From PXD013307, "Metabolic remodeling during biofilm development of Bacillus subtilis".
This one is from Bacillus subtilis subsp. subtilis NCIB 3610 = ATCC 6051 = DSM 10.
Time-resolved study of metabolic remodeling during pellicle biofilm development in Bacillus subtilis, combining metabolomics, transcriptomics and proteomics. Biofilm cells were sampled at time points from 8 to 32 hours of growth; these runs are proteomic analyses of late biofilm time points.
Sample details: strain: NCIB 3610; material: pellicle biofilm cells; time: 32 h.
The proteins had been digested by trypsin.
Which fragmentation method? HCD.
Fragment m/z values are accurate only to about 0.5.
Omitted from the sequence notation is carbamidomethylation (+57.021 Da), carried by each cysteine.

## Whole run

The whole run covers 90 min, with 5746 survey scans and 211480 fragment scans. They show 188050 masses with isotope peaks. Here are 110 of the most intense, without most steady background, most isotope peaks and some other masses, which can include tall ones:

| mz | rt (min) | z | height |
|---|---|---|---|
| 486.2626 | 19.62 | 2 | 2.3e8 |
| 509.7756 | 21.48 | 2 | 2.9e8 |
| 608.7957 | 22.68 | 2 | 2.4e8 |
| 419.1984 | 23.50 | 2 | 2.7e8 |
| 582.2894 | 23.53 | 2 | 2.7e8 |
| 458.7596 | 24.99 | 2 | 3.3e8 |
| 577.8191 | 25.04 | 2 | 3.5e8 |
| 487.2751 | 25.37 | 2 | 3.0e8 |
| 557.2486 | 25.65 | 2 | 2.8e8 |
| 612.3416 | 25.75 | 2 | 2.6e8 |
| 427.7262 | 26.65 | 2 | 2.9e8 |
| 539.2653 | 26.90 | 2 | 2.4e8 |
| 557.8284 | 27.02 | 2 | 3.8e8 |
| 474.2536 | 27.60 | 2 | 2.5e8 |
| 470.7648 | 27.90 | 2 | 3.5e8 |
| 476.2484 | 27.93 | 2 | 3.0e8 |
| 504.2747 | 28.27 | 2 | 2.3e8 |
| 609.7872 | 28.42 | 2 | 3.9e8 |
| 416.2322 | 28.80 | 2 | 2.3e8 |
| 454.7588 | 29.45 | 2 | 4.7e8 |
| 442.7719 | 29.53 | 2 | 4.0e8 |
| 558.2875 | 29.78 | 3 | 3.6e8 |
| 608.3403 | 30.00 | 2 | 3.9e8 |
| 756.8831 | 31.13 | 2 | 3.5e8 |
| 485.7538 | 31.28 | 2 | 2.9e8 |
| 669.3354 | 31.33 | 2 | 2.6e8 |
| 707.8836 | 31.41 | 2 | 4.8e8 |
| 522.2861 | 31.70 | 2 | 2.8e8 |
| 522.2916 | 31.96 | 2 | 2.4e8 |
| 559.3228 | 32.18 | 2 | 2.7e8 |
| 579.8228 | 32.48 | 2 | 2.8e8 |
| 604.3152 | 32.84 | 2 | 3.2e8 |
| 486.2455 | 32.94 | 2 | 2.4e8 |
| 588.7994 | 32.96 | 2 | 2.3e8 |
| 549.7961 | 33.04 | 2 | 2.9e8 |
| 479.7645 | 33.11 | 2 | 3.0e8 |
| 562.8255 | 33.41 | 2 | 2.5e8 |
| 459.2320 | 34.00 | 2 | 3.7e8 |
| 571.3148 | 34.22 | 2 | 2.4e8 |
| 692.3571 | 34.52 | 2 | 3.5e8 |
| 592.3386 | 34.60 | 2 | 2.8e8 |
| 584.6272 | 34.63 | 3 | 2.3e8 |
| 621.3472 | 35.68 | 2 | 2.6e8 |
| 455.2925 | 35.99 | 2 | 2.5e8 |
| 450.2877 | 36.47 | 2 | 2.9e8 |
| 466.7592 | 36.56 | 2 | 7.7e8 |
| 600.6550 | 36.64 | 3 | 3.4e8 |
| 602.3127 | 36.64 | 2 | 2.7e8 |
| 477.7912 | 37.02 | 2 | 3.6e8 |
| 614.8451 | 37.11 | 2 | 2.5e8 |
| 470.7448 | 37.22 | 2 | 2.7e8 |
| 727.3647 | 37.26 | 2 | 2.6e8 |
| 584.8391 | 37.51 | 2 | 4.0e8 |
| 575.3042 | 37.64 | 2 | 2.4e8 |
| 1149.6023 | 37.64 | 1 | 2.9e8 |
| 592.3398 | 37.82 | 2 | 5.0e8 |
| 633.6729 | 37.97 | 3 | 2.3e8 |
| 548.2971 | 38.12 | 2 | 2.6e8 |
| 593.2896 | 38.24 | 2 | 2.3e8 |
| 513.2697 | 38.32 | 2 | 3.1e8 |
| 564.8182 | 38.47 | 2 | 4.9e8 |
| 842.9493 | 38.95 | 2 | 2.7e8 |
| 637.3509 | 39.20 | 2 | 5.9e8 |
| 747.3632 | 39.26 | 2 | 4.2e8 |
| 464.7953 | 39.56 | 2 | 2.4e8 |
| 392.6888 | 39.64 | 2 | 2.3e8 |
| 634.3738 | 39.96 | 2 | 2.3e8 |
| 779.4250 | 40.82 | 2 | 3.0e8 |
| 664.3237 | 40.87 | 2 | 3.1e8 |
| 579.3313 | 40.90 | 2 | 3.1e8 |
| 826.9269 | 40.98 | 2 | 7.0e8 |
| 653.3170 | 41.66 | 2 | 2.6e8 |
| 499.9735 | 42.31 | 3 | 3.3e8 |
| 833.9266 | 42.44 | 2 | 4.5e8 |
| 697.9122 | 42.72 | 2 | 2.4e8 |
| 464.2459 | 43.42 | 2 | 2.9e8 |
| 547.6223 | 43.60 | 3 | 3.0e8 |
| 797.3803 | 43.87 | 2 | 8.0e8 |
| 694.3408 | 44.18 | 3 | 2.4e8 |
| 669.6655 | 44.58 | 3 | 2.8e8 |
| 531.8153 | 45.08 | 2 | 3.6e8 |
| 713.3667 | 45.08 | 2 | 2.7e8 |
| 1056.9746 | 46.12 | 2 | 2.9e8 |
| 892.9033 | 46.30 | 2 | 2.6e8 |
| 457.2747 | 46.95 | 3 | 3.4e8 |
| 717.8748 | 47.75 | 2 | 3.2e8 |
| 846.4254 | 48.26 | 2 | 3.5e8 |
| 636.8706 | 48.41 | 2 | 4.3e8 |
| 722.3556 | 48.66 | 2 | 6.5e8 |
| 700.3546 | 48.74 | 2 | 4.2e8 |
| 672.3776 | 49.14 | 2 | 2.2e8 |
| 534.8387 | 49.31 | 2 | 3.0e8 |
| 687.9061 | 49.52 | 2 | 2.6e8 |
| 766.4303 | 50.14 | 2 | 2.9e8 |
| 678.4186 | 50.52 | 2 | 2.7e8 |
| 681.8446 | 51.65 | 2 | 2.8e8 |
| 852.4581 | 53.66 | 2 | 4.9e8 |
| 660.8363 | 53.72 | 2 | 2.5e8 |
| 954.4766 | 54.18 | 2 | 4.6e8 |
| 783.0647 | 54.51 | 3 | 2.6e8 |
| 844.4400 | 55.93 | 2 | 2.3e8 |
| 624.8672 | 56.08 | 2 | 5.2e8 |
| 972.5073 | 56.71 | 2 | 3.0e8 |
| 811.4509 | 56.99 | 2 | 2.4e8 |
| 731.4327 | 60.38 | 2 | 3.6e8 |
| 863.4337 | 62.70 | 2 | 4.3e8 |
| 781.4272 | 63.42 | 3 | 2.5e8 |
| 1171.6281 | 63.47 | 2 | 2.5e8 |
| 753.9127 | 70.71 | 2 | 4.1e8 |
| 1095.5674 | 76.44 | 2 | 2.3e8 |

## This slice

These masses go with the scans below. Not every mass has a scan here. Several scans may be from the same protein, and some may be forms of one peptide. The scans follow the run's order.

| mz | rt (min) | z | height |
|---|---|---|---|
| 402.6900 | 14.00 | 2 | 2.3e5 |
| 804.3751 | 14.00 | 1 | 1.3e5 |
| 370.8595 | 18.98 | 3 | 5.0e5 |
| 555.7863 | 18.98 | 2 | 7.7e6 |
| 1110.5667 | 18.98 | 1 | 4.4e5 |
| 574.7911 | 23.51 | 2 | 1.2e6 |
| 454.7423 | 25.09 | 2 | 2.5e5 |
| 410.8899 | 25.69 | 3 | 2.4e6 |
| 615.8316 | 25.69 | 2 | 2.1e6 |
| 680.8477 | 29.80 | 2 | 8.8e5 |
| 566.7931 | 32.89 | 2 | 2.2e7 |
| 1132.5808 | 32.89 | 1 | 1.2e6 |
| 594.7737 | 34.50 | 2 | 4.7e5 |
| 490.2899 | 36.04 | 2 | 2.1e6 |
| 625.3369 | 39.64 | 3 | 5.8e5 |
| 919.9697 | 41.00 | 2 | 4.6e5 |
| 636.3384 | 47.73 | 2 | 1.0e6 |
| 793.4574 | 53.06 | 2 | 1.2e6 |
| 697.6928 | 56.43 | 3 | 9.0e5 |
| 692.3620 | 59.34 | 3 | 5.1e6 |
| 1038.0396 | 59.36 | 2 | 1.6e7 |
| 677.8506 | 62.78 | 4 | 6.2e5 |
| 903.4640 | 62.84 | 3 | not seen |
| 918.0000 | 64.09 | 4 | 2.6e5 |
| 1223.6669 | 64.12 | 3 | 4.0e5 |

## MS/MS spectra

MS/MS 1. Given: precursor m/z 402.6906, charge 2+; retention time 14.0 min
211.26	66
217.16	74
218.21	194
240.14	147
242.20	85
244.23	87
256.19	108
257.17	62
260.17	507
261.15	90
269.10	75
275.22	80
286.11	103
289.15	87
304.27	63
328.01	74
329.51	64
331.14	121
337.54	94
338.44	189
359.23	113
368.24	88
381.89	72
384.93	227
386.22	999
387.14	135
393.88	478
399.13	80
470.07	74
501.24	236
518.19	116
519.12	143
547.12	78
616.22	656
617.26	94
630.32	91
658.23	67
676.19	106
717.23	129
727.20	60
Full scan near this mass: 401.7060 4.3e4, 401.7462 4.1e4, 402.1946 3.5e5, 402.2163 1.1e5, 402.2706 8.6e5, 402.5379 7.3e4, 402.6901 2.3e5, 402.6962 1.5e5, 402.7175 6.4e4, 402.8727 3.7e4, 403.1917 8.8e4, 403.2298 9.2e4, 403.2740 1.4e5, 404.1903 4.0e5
Best candidate: STDDPAAK (0.99)
Source protein: Glycerol uptake facilitator protein (glpF, P18156)
Annotation:
y_2 +AK 218.21
y_3 +A 289.15
y_4 +P 386.22
y_5 +D 501.24
y_6 +D 616.22
y_7 +T 717.23
y_7(2+) 359.23
b_3 +STD 304.27
b_7 658.23
y_4-H2O 368.24
b_3-H2O 286.11
prec-H2O(2+) 393.88
y_4+i 387.14
y_6+i 617.26

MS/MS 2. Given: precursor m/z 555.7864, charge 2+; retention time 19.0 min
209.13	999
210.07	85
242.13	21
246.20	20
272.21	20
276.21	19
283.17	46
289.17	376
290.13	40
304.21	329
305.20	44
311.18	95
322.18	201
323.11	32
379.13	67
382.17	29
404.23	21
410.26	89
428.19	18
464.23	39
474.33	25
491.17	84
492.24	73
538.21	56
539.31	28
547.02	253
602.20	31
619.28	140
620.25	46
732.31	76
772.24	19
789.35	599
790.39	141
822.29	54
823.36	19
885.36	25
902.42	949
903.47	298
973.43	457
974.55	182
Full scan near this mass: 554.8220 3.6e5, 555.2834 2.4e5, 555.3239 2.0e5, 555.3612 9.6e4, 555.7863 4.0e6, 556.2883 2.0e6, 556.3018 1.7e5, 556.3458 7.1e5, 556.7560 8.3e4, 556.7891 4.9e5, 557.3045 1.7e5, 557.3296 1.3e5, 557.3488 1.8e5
Best candidate: HAIGLQSDGGR (0.99)
Source protein: PTS system glucose-specific EIICBA component (ptsG, P20166)
Annotation:
y_3 +GGR 289.17
y_4 +D 404.23
y_5 +S 491.17
y_6 +Q 619.28
y_7 +L 732.31
y_8 +G 789.35
y_9 +I 902.42
y_10 +A 973.43
b_2 +HA 209.13
b_3 +I 322.18
b_4 +G 379.13
b_5 +L 492.24
b_6(2+) +Q 311.18
b_8 +SD 822.29
y_9-NH3 885.36
b_3-H2O 304.21
b_5-H2O 474.33
a_5 464.23
prec-H2O(2+) 547.02
y_8+i 790.39
b_8+i 823.36
y_9+i 903.47
y_10+i 974.55

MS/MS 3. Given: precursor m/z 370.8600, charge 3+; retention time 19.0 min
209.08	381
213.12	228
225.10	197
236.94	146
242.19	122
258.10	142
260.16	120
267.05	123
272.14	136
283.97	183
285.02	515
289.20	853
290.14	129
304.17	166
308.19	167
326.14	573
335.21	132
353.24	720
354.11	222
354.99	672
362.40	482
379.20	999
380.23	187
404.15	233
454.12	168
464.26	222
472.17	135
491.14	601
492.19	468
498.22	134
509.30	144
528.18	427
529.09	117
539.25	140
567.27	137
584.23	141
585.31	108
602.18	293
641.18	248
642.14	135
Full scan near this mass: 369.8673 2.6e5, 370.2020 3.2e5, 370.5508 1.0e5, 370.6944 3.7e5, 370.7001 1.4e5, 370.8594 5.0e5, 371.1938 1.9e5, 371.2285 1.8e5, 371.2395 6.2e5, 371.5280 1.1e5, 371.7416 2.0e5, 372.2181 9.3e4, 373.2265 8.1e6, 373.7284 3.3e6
Same neutral mass as scan 2, at another charge and at about the same time. Shared peaks include scan 2's b_2, b_4, y_3, y_4 and y_5.
Best candidate: HAIGLQSDGGR (0.99)
Source protein: PTS system glucose-specific EIICBA component (ptsG, P20166)
Annotation:
y_3 +GGR 289.20
y_4 +D 404.15
y_5 +S 491.14
b_2 +HA 209.08
b_4 +IG 379.20
y_3-NH3 272.14
b_3-H2O 304.17
b_4+i 380.23

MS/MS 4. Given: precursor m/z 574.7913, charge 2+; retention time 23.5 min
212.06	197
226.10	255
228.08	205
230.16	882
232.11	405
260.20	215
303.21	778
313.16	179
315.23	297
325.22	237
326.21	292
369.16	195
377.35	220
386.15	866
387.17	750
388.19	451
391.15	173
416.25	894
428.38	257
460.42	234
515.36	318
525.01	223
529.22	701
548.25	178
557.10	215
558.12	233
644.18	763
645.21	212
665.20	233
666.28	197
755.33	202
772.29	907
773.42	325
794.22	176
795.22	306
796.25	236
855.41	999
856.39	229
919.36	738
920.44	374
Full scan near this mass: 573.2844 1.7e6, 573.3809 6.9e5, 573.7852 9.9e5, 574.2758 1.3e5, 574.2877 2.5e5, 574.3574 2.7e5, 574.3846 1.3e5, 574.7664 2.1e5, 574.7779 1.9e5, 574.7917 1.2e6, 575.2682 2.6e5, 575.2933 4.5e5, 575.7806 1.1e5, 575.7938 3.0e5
Best candidate: TQM[+15.9949]QDIIAGR (0.99)
Source protein: PTS system glucose-specific EIICBA component (ptsG, P20166)
Annotation:
y_2 +GR 232.11
y_3 +A 303.21
y_4 +I 416.25
y_5 +I 529.22
y_6 +D 644.18
y_7 +Q 772.29
y_8 +M[+15.9949] 919.36
y_8(2+) 460.42
b_2 +TQ 230.16
y_7-NH3 755.33
b_2-H2O 212.06
y_6+i 645.21
y_7+i 773.42
y_8+i 920.44

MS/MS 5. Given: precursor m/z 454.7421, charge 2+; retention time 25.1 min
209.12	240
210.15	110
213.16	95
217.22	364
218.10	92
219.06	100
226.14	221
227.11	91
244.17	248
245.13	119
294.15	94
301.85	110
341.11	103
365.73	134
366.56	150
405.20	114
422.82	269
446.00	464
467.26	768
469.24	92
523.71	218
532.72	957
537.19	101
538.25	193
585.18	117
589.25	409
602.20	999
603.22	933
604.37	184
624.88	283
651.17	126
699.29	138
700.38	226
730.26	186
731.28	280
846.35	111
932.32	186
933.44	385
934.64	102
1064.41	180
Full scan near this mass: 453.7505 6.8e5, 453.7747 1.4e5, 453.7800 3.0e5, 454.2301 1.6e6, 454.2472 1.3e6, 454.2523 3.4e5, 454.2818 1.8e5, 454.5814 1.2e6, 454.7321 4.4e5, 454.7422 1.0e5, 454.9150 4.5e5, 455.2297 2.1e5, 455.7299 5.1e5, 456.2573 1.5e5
Best candidate: none found

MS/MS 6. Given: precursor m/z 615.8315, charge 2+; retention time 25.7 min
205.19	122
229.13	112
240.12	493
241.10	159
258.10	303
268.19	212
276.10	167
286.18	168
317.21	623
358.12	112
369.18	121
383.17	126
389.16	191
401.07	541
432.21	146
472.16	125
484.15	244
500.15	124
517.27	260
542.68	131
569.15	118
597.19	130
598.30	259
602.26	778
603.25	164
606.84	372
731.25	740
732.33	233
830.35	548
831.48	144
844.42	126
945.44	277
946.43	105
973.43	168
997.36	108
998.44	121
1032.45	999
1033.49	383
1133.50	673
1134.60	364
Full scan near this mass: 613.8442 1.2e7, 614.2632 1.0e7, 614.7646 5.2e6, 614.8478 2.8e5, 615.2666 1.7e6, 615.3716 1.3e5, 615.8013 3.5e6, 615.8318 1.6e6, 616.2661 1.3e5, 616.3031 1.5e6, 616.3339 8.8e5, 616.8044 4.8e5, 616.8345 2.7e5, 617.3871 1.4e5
Best candidate: EQEDIVKIEK (0.99)
Source protein: PTS system glucose-specific EIICBA component (ptsG, P20166)
Annotation:
y_2 +EK 276.10
y_3 +I 389.16
y_4 +K 517.27
y_7 +DIV 844.42
y_8 +E 973.43
b_2 +EQ 258.10
y_5-H2O 598.30
b_2-H2O 240.12
b_3-H2O 369.18
b_4-H2O 484.15
b_5-H2O 597.19
prec-H2O(2+) 606.84

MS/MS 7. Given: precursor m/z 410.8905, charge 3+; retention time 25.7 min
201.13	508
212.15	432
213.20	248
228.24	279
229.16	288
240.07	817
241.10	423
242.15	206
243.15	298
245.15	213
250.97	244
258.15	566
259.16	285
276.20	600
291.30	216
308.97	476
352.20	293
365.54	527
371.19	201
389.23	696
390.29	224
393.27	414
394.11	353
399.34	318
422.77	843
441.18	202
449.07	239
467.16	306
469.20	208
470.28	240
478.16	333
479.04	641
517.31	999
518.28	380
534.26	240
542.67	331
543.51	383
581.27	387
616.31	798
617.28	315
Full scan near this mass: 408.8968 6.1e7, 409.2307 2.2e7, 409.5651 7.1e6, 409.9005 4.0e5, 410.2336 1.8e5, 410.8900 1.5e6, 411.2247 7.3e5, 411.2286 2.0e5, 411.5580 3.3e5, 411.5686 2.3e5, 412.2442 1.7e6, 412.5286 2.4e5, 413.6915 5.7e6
Same neutral mass as scan 6, in a different charge state and at about the same time. Recurring here: that scan's b_2, y_2, y_3 and y_4.
Best candidate: EQEDIVKIEK (0.99)
Source protein: PTS system glucose-specific EIICBA component (ptsG, P20166)
Annotation:
y_2 +EK 276.20
y_3 +I 389.23
y_4 +K 517.31
y_5 +V 616.31
y_5(2+) 308.97
y_6(2+) +I 365.54
y_7(2+) +D 422.77
b_2 +EQ 258.15
b_8(2+) 478.16
y_3-H2O 371.19
b_9-NH3(2+) or b_9-H2O(2+) 534.26
y_3+i 390.29
y_4+i 518.28
y_5+i 617.28

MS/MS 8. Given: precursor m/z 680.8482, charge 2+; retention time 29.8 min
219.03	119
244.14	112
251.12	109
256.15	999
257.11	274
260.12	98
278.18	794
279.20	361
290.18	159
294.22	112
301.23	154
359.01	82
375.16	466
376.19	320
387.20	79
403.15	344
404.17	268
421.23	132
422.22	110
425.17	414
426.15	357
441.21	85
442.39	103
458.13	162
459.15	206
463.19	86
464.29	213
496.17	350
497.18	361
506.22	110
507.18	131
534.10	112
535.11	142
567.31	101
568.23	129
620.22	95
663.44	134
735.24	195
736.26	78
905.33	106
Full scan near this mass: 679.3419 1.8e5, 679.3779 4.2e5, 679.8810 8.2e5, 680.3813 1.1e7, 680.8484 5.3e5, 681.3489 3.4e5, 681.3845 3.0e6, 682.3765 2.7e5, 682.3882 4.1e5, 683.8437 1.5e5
Best candidate: GAVNNGIDGVYGPK (0.99)
Source protein: N-acetylmuramoyl-L-alanine amidase XlyA (xlyA, P39800)
Annotation:
y_2 +PK 244.14
y_3 +G 301.23
y_4 +Y 464.29
y_6 +GV 620.22
y_7 +D 735.24
y_8(2+) +I 425.17
y_9 +G 905.33
y_11(2+) +NN 567.31
b_6-NH3 496.17
y_7+i 736.26

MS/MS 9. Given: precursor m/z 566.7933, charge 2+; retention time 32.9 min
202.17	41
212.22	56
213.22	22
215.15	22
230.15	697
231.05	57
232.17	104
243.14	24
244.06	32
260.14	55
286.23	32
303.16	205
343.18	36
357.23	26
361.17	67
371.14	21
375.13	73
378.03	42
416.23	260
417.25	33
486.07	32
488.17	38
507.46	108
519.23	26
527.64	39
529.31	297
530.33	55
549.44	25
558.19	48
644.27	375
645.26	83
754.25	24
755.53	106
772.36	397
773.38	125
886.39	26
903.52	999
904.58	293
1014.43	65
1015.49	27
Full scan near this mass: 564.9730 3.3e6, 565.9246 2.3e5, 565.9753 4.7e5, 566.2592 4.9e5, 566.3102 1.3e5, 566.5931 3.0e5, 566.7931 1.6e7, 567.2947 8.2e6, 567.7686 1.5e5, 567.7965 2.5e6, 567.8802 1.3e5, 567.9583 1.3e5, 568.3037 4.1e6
Compared with scan 4, this peptide measures about 16.00 Da lighter. The peaks in common include scan 4's b_2, y_2, y_3, y_4, y_5, y_6 and y_7. Shifted by that mass: that scan's y_8 to 903.52.
Best candidate: TQMQDIIAGR (0.99)
Source protein: PTS system glucose-specific EIICBA component (ptsG, P20166)
Annotation:
y_2 +GR 232.17
y_3 +A 303.16
y_4 +I 416.23
y_5 +I 529.31
y_6 +D 644.27
y_7 +Q 772.36
y_8 +M 903.52
b_2 +TQ 230.15
b_3 +M 361.17
y_2-NH3 215.15
y_3-NH3 286.23
y_8-NH3 886.39
y_9-NH3 1014.43
y_9-H2O(2+) 507.46
b_2-H2O 212.22
b_3-H2O 343.18
a_2 202.17
y_4+i 417.25
y_5+i 530.33
y_6+i 645.26
y_7+i 773.38
y_8+i 904.58
y_9-NH3+i 1015.49

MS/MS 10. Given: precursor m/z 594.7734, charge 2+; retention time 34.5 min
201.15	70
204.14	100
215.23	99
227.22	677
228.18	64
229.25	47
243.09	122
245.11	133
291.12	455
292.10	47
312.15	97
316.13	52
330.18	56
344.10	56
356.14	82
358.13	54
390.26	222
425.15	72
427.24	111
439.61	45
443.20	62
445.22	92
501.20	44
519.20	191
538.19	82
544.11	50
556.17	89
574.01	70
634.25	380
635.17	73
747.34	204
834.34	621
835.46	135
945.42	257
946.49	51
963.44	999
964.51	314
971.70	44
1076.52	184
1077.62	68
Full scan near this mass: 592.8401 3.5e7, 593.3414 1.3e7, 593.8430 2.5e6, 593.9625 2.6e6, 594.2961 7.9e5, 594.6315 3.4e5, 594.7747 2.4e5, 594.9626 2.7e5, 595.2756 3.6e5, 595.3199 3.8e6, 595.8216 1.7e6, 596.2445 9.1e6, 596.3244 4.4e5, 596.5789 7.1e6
Best candidate: EDAAEETAAPGK (0.90)
Source protein: PTS system glucose-specific EIICBA component (ptsG, P20166)
Annotation:
y_2 +GK 204.14
y_5 +AAP 443.20
y_6 +T 544.11
b_2 +ED 245.11
b_3 +A 316.13
y_5-H2O 425.15
b_2-H2O 227.22

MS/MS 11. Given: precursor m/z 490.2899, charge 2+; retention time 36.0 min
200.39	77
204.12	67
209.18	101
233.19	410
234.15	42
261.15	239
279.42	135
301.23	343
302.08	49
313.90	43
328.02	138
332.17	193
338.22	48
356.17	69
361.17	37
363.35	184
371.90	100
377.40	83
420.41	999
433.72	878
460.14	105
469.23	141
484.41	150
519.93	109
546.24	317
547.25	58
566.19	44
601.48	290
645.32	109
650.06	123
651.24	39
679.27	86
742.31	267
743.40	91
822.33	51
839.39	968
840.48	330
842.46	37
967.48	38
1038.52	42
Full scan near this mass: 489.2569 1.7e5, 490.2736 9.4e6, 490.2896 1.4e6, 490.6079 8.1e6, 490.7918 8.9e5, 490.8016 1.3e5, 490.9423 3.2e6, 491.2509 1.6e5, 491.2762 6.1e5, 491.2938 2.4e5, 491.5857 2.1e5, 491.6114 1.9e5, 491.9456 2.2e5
Best candidate: HAFLPIPGK (0.90)
Source protein: Glycerol uptake facilitator protein (glpF, P18156)
Annotation:
y_2 +GK 204.12
y_3 +P 301.23
y_8 842.46
b_2 +HA 209.18
b_3 +F 356.17
b_4 +L 469.23
b_5 +P 566.19
b_6 +I 679.27
b_3-H2O 338.22
a_3 328.02

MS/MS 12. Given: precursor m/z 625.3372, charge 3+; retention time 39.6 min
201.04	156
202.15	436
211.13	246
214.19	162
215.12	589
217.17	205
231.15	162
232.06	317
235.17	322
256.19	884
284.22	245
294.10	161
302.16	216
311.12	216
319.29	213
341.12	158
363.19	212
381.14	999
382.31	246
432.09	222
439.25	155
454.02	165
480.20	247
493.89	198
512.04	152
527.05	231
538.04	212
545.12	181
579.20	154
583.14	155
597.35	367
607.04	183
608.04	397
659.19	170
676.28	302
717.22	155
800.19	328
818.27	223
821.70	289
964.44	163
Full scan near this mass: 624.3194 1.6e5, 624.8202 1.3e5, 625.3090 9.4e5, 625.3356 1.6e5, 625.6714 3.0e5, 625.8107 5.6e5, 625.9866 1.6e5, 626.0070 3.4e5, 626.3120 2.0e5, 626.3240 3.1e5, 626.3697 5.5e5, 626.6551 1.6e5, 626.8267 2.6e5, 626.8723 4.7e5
Best candidate: TLMAEHNISLANVVPHK (0.99)
Source protein: N-acetylmuramoyl-L-alanine amidase XlyA (xlyA, P39800)
Annotation:
y_2 +HK 284.22
y_3 +P 381.14
y_4 +V 480.20
y_5 +V 579.20
y_8(2+) +LAN 439.25
y_9 +S 964.44
b_2 +TL 215.12
y_3-H2O 363.19
y_3+i 382.31

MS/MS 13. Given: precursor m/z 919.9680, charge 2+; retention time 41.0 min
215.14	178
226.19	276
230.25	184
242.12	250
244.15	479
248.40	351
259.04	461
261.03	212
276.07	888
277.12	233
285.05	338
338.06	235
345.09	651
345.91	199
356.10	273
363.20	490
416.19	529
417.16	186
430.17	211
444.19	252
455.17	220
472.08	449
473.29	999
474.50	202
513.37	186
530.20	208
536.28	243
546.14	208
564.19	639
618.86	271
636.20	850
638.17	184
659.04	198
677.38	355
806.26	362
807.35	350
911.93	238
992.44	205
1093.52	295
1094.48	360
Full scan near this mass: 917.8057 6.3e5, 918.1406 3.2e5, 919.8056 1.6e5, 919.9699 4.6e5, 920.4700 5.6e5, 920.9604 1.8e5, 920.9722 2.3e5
Best candidate: FQSVNGLTADGIYGPATK (0.99)
Source protein: N-acetylmuramoyl-L-alanine amidase XlyA (xlyA, P39800)
Annotation:
y_4 416.19
y_5 +G 473.29
y_6 +Y 636.20
y_8 +GI 806.26
y_10 +AD 992.44
y_11 +T 1093.52
b_2 +FQ 276.07
b_3 +S 363.20
y_2-H2O 230.25
y_5-H2O 455.17
b_2-NH3 259.04
b_3-H2O 345.09
b_4-H2O 444.19
y_2 or a_2 248.40
y_4+i 417.16

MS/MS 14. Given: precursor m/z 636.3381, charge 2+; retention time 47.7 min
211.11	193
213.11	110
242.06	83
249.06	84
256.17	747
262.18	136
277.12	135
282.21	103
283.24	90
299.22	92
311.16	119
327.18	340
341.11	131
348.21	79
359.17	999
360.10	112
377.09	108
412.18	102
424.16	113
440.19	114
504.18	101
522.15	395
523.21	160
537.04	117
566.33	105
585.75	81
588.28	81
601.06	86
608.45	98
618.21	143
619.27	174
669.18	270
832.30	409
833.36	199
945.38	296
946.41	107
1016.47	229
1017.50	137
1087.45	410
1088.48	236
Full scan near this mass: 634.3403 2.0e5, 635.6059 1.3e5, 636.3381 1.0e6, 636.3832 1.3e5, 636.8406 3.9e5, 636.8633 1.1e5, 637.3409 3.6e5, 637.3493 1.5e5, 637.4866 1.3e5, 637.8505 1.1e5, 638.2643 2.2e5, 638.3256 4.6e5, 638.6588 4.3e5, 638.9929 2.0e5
Best candidate: ALAALYFYPDK (0.99)
Source protein: N-acetylmuramoyl-L-alanine amidase XlyA (xlyA, P39800) (or a close relative)
Annotation:
y_2 +DK 262.18
y_3 +P 359.17
y_4 +Y 522.15
y_5 +F 669.18
y_6 +Y 832.30
y_7 +L 945.38
y_8 +A 1016.47
y_9 +A 1087.45
b_3 +ALA 256.17
b_4 +A 327.18
b_5 +L 440.19
y_3-H2O 341.11
y_4-H2O 504.18
a_4 299.22
a_5 412.18
y_3+i 360.10
y_4+i 523.21
y_6+i 833.36
y_7+i 946.41
y_8+i 1017.50
y_9+i 1088.48

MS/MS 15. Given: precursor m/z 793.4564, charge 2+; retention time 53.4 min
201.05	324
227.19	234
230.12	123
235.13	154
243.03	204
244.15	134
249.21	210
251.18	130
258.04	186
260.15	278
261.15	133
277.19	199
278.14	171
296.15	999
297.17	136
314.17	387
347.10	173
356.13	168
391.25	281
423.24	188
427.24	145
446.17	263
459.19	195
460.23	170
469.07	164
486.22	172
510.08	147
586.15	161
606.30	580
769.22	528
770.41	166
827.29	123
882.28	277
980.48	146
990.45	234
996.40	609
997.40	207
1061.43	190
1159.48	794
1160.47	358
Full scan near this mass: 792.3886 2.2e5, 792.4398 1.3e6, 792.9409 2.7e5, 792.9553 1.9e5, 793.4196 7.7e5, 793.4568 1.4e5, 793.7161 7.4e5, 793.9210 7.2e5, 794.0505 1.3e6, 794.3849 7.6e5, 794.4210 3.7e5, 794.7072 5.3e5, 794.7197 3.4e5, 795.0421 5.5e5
Best candidate: EILIHFGIDTVSLK as its M+1 isotope (0.65)
Source protein: PTS system glucose-specific EIICBA component (ptsG, P20166), if the peptide is right
Annotation:
y_2 +LK 260.15
y_3 +S 347.10
y_4 +V 446.17
b_2 +EI 243.03
b_3 +L 356.13
b_4 +I 469.07
b_5 +H 606.30

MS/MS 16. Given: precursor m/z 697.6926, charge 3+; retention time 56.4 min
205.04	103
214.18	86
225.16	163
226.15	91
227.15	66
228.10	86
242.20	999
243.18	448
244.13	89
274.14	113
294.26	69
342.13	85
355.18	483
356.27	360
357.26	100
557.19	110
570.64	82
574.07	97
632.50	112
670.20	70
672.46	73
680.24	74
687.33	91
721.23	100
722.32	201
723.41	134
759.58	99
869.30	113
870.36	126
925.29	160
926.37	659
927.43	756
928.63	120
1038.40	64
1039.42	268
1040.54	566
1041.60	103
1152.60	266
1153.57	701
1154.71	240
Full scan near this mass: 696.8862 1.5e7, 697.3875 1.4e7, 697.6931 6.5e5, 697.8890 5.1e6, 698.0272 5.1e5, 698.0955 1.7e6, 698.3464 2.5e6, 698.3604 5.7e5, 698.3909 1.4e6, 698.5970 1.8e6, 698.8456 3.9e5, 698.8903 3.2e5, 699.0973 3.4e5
Best candidate: MM[+15.9949]GDGFAILPSEGIVVSPVR (0.25); or M[+15.9949]MGDGFAILPSEGIVVSPVR (0.20)
The site of the modification is ambiguous.
Source protein: PTS system glucose-specific EIICBA component (ptsG, P20166), if the peptide is right
Annotation for the first candidate:
y_2 +VR 274.14
y_5 +VSP 557.19
y_11(2+) 570.64

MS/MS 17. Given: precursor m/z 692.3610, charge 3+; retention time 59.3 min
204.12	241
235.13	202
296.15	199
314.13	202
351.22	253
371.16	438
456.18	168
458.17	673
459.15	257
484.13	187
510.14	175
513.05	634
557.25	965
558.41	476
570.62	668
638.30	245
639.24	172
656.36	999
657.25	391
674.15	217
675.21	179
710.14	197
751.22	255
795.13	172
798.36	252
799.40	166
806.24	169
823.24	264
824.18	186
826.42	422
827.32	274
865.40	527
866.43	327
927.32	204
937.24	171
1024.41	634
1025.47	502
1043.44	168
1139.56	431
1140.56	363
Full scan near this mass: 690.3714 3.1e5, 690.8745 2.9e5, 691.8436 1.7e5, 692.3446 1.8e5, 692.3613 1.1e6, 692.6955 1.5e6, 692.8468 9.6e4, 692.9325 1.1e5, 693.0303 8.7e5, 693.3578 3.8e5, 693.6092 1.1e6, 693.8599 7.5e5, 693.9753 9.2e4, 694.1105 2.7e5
Best candidate: MMGDGFAILPSEGIVVSPVR (0.90)
Source protein: PTS system glucose-specific EIICBA component (ptsG, P20166)
Annotation:
y_3 +PVR 371.16
y_4 +S 458.17
y_5 +V 557.25
y_6 +V 656.36
y_8 +GI 826.42
y_11 +PSE 1139.56
y_11(2+) 570.62
b_7 710.14
b_8 +I 823.24
y_6-H2O 638.30
y_4+i 459.15
y_5+i 558.41
y_6+i 657.25
y_8+i 827.32
y_11+i 1140.56

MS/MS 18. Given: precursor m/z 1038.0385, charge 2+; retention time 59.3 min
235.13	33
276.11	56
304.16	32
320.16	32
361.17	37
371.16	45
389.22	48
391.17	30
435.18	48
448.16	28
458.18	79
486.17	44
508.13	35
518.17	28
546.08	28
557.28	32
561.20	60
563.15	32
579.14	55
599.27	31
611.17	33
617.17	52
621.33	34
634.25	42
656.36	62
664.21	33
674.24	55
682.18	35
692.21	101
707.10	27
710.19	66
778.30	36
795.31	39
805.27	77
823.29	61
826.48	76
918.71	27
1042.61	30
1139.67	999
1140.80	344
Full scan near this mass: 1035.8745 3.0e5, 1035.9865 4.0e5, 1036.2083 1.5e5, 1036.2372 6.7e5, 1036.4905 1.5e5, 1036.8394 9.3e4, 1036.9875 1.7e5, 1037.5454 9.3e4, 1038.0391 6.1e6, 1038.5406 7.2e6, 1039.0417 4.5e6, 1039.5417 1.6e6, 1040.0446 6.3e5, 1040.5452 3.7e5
Same neutral mass as scan 17, at another charge and at about the same time. Shared peaks include that scan's b_7, b_8, y_3, y_4, y_5, y_6, y_8 and y_11.
Best candidate: MMGDGFAILPSEGIVVSPVR (0.99)
Source protein: PTS system glucose-specific EIICBA component (ptsG, P20166)
Annotation:
y_3 +PVR 371.16
y_4 +S 458.18
y_5 +V 557.28
y_6 +V 656.36
y_8 +GI 826.48
y_10 +SE 1042.61
y_11 +P 1139.67
b_3 +MMG 320.16
b_4 +D 435.18
b_7 +GFA 710.19
b_8 +I 823.29
b_7-H2O 692.21
b_8-H2O 805.27
a_2 235.13
a_6 611.17
a_7 682.18
a_8 795.31
y_11+i 1140.80

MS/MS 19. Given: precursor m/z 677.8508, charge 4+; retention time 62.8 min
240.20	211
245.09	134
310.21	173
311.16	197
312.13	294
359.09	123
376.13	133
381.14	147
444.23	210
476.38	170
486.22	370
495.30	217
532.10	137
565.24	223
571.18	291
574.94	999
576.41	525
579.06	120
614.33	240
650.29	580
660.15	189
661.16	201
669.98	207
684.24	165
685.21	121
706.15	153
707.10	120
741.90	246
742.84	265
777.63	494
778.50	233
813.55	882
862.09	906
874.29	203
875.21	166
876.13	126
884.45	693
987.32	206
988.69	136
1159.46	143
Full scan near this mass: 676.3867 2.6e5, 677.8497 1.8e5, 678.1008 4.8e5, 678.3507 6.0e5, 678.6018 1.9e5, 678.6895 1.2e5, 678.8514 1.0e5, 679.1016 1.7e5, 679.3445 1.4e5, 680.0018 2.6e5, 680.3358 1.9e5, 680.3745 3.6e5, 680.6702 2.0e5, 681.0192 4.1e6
Best candidate: YPFMMFGLPAAALAIYHEAKPQNK (0.90)
Source protein: PTS system glucose-specific EIICBA component (ptsG, P20166)
Annotation:
y_4 486.22
y_5 +K 614.33
y_8(2+) +HEA 476.38
y_11(2+) +AIY 650.29
y_14(2+) +AAL 777.63
y_16(3+) +PA 574.94
b_7 874.29
b_8 +L 987.32
b_13(2+) or y_12(2+) 706.15

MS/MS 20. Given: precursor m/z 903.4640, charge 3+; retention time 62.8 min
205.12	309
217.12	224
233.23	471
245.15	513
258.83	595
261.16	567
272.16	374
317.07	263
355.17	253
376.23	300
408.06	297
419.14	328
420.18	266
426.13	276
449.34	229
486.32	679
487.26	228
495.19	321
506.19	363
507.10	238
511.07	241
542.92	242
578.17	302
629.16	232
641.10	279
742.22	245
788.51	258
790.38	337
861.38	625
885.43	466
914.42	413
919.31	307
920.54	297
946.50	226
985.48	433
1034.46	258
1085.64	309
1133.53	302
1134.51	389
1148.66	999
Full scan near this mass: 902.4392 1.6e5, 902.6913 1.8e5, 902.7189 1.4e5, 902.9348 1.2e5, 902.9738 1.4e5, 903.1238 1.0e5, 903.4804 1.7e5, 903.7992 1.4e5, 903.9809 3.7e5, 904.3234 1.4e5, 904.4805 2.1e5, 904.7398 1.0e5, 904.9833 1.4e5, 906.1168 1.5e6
Best candidate: YPFMMFGLPAAALAIYHEAKPQNK (0.90)
Source protein: PTS system glucose-specific EIICBA component (ptsG, P20166)
Annotation:
y_4 486.32
y_13(2+) 742.22
y_13(3+) 495.19
y_16(2+) +PAA 861.38
y_18(2+) +GL 946.50
y_20(2+) +MF 1085.64
a_2 233.23
y_2 or b_2 261.16
b_3 or y_7(2+) 408.06
y_4+i 487.26

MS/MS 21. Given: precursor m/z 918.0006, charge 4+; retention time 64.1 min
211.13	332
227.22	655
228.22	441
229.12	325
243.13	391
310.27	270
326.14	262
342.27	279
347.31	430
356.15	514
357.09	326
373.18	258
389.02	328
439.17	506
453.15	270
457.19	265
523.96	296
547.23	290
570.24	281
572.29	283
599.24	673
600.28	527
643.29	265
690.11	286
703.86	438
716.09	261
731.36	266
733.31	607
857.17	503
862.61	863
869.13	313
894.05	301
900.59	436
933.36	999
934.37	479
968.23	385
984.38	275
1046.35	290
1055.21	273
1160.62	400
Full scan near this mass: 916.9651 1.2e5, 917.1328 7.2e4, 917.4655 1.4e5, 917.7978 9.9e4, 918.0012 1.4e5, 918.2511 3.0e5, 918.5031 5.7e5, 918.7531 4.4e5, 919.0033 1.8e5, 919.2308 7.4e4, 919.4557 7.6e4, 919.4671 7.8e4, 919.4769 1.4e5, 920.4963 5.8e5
Best candidate: LLEVDLDAVKPNVPSLM[+15.9949]TPIVFTNLAEGETVSIK (0.90)
Source protein: PTS system glucose-specific EIICBA component (ptsG, P20166)
Annotation:
y_3 +SIK 347.31
y_5 +TV 547.23
y_7 +GE 733.31
y_8 +E 862.61
y_9 +A 933.36
y_10 +L 1046.35
y_10(2+) 523.96
y_11 +N 1160.62
b_2 +LL 227.22
b_3 +E 356.15
b_5 +VD 570.24
b_6(2+) +L 342.27
b_13(2+) 703.86
y_9+i 934.37

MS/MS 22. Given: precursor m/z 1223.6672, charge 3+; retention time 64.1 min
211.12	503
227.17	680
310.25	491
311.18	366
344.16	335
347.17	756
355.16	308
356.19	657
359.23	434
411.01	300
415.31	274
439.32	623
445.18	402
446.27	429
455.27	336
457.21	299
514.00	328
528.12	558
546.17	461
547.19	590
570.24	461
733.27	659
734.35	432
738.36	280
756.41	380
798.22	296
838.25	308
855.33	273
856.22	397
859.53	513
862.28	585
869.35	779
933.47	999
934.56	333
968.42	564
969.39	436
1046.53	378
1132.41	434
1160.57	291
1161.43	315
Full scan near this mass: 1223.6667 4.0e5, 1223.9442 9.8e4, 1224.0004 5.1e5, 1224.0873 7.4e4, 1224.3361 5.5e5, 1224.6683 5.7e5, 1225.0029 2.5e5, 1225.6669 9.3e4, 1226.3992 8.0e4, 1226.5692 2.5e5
Same neutral mass as scan 21, at another charge and at about the same time. Shared peaks include scan 21's b_5, y_3, y_5, y_7, y_8, y_9, y_10 and y_11.
Best candidate: LLEVDLDAVKPNVPSLM[+15.9949]TPIVFTNLAEGETVSIK (0.99)
Source protein: PTS system glucose-specific EIICBA component (ptsG, P20166)
Annotation:
y_3 +SIK 347.17
y_4 +V 446.27
y_5 +T 547.19
y_7 +GE 733.27
y_8 +E 862.28
y_9 +A 933.47
y_10 +L 1046.53
y_11 +N 1160.57
y_16(2+) 859.53
y_21(2+) 1132.41
b_2 +LL 227.17
b_3 +E 356.19
b_4 +V 455.27
b_5 +D 570.24
b_7 +LD 798.22
b_8 +A 869.35
b_9 +V 968.42
y_9+i 934.56
b_9+i 969.39

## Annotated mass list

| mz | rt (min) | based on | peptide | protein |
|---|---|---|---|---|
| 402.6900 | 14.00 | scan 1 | STDDPAAK | glpF |
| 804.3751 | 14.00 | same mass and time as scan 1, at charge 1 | STDDPAAK | glpF |
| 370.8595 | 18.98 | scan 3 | HAIGLQSDGGR | ptsG |
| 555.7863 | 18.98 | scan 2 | HAIGLQSDGGR | ptsG |
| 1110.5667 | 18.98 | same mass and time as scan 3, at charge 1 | HAIGLQSDGGR | ptsG |
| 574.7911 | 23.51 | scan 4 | TQM[+15.9949]QDIIAGR | ptsG |
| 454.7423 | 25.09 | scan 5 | unknown | - |
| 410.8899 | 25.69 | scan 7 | EQEDIVKIEK | ptsG |
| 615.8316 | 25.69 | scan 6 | EQEDIVKIEK | ptsG |
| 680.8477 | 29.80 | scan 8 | GAVNNGIDGVYGPK | xlyA |
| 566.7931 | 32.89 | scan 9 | TQMQDIIAGR | ptsG |
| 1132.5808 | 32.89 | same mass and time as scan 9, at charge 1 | TQMQDIIAGR | ptsG |
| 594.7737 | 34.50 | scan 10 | EDAAEETAAPGK | ptsG |
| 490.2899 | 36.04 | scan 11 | HAFLPIPGK | glpF |
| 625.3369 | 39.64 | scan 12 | TLMAEHNISLANVVPHK | xlyA |
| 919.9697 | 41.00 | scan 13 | FQSVNGLTADGIYGPATK | xlyA |
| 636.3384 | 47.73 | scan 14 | ALAALYFYPDK | xlyA (or a close relative) |
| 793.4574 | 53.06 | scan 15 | EILIHFGIDTVSLK as its M+1 isotope (uncertain) | ptsG, if the peptide is right |
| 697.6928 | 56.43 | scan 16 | MM[+15.9949]GDGFAILPSEGIVVSPVR (only a guess) | ptsG, if the peptide is right |
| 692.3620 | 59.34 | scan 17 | MMGDGFAILPSEGIVVSPVR | ptsG |
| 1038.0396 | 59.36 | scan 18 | MMGDGFAILPSEGIVVSPVR | ptsG |
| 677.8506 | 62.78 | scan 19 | YPFMMFGLPAAALAIYHEAKPQNK | ptsG |
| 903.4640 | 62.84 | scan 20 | YPFMMFGLPAAALAIYHEAKPQNK | ptsG |
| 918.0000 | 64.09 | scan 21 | LLEVDLDAVKPNVPSLM[+15.9949]TPIVFTNLAEGETVSIK | ptsG |
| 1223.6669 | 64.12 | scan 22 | LLEVDLDAVKPNVPSLM[+15.9949]TPIVFTNLAEGETVSIK | ptsG |

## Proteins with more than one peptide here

- Scans 1 and 11: 2 peptides of Glycerol uptake facilitator protein (glpF, P18156). These scans cover residues 110-117 and 196-204 of its 274 residues.
- Scans 2, 3, 4, 6, 7, 9, 10, 17, 18, 19, 20, 21 and 22: 7 peptides of PTS system glucose-specific EIICBA component (ptsG, P20166). These scans cover residues 288-311, 423-434, 508-517, 575-594, 605-615, 649-682 and 690-699 of its 699 residues. Scans 15 and 16 may belong here too.
- Scans 8, 12, 13 and 14: 4 peptides of N-acetylmuramoyl-L-alanine amidase XlyA (xlyA, P39800). These scans cover residues 115-131, 240-264 and 272-289 of its 297 residues. 1 of the peptides could also come from a close relative.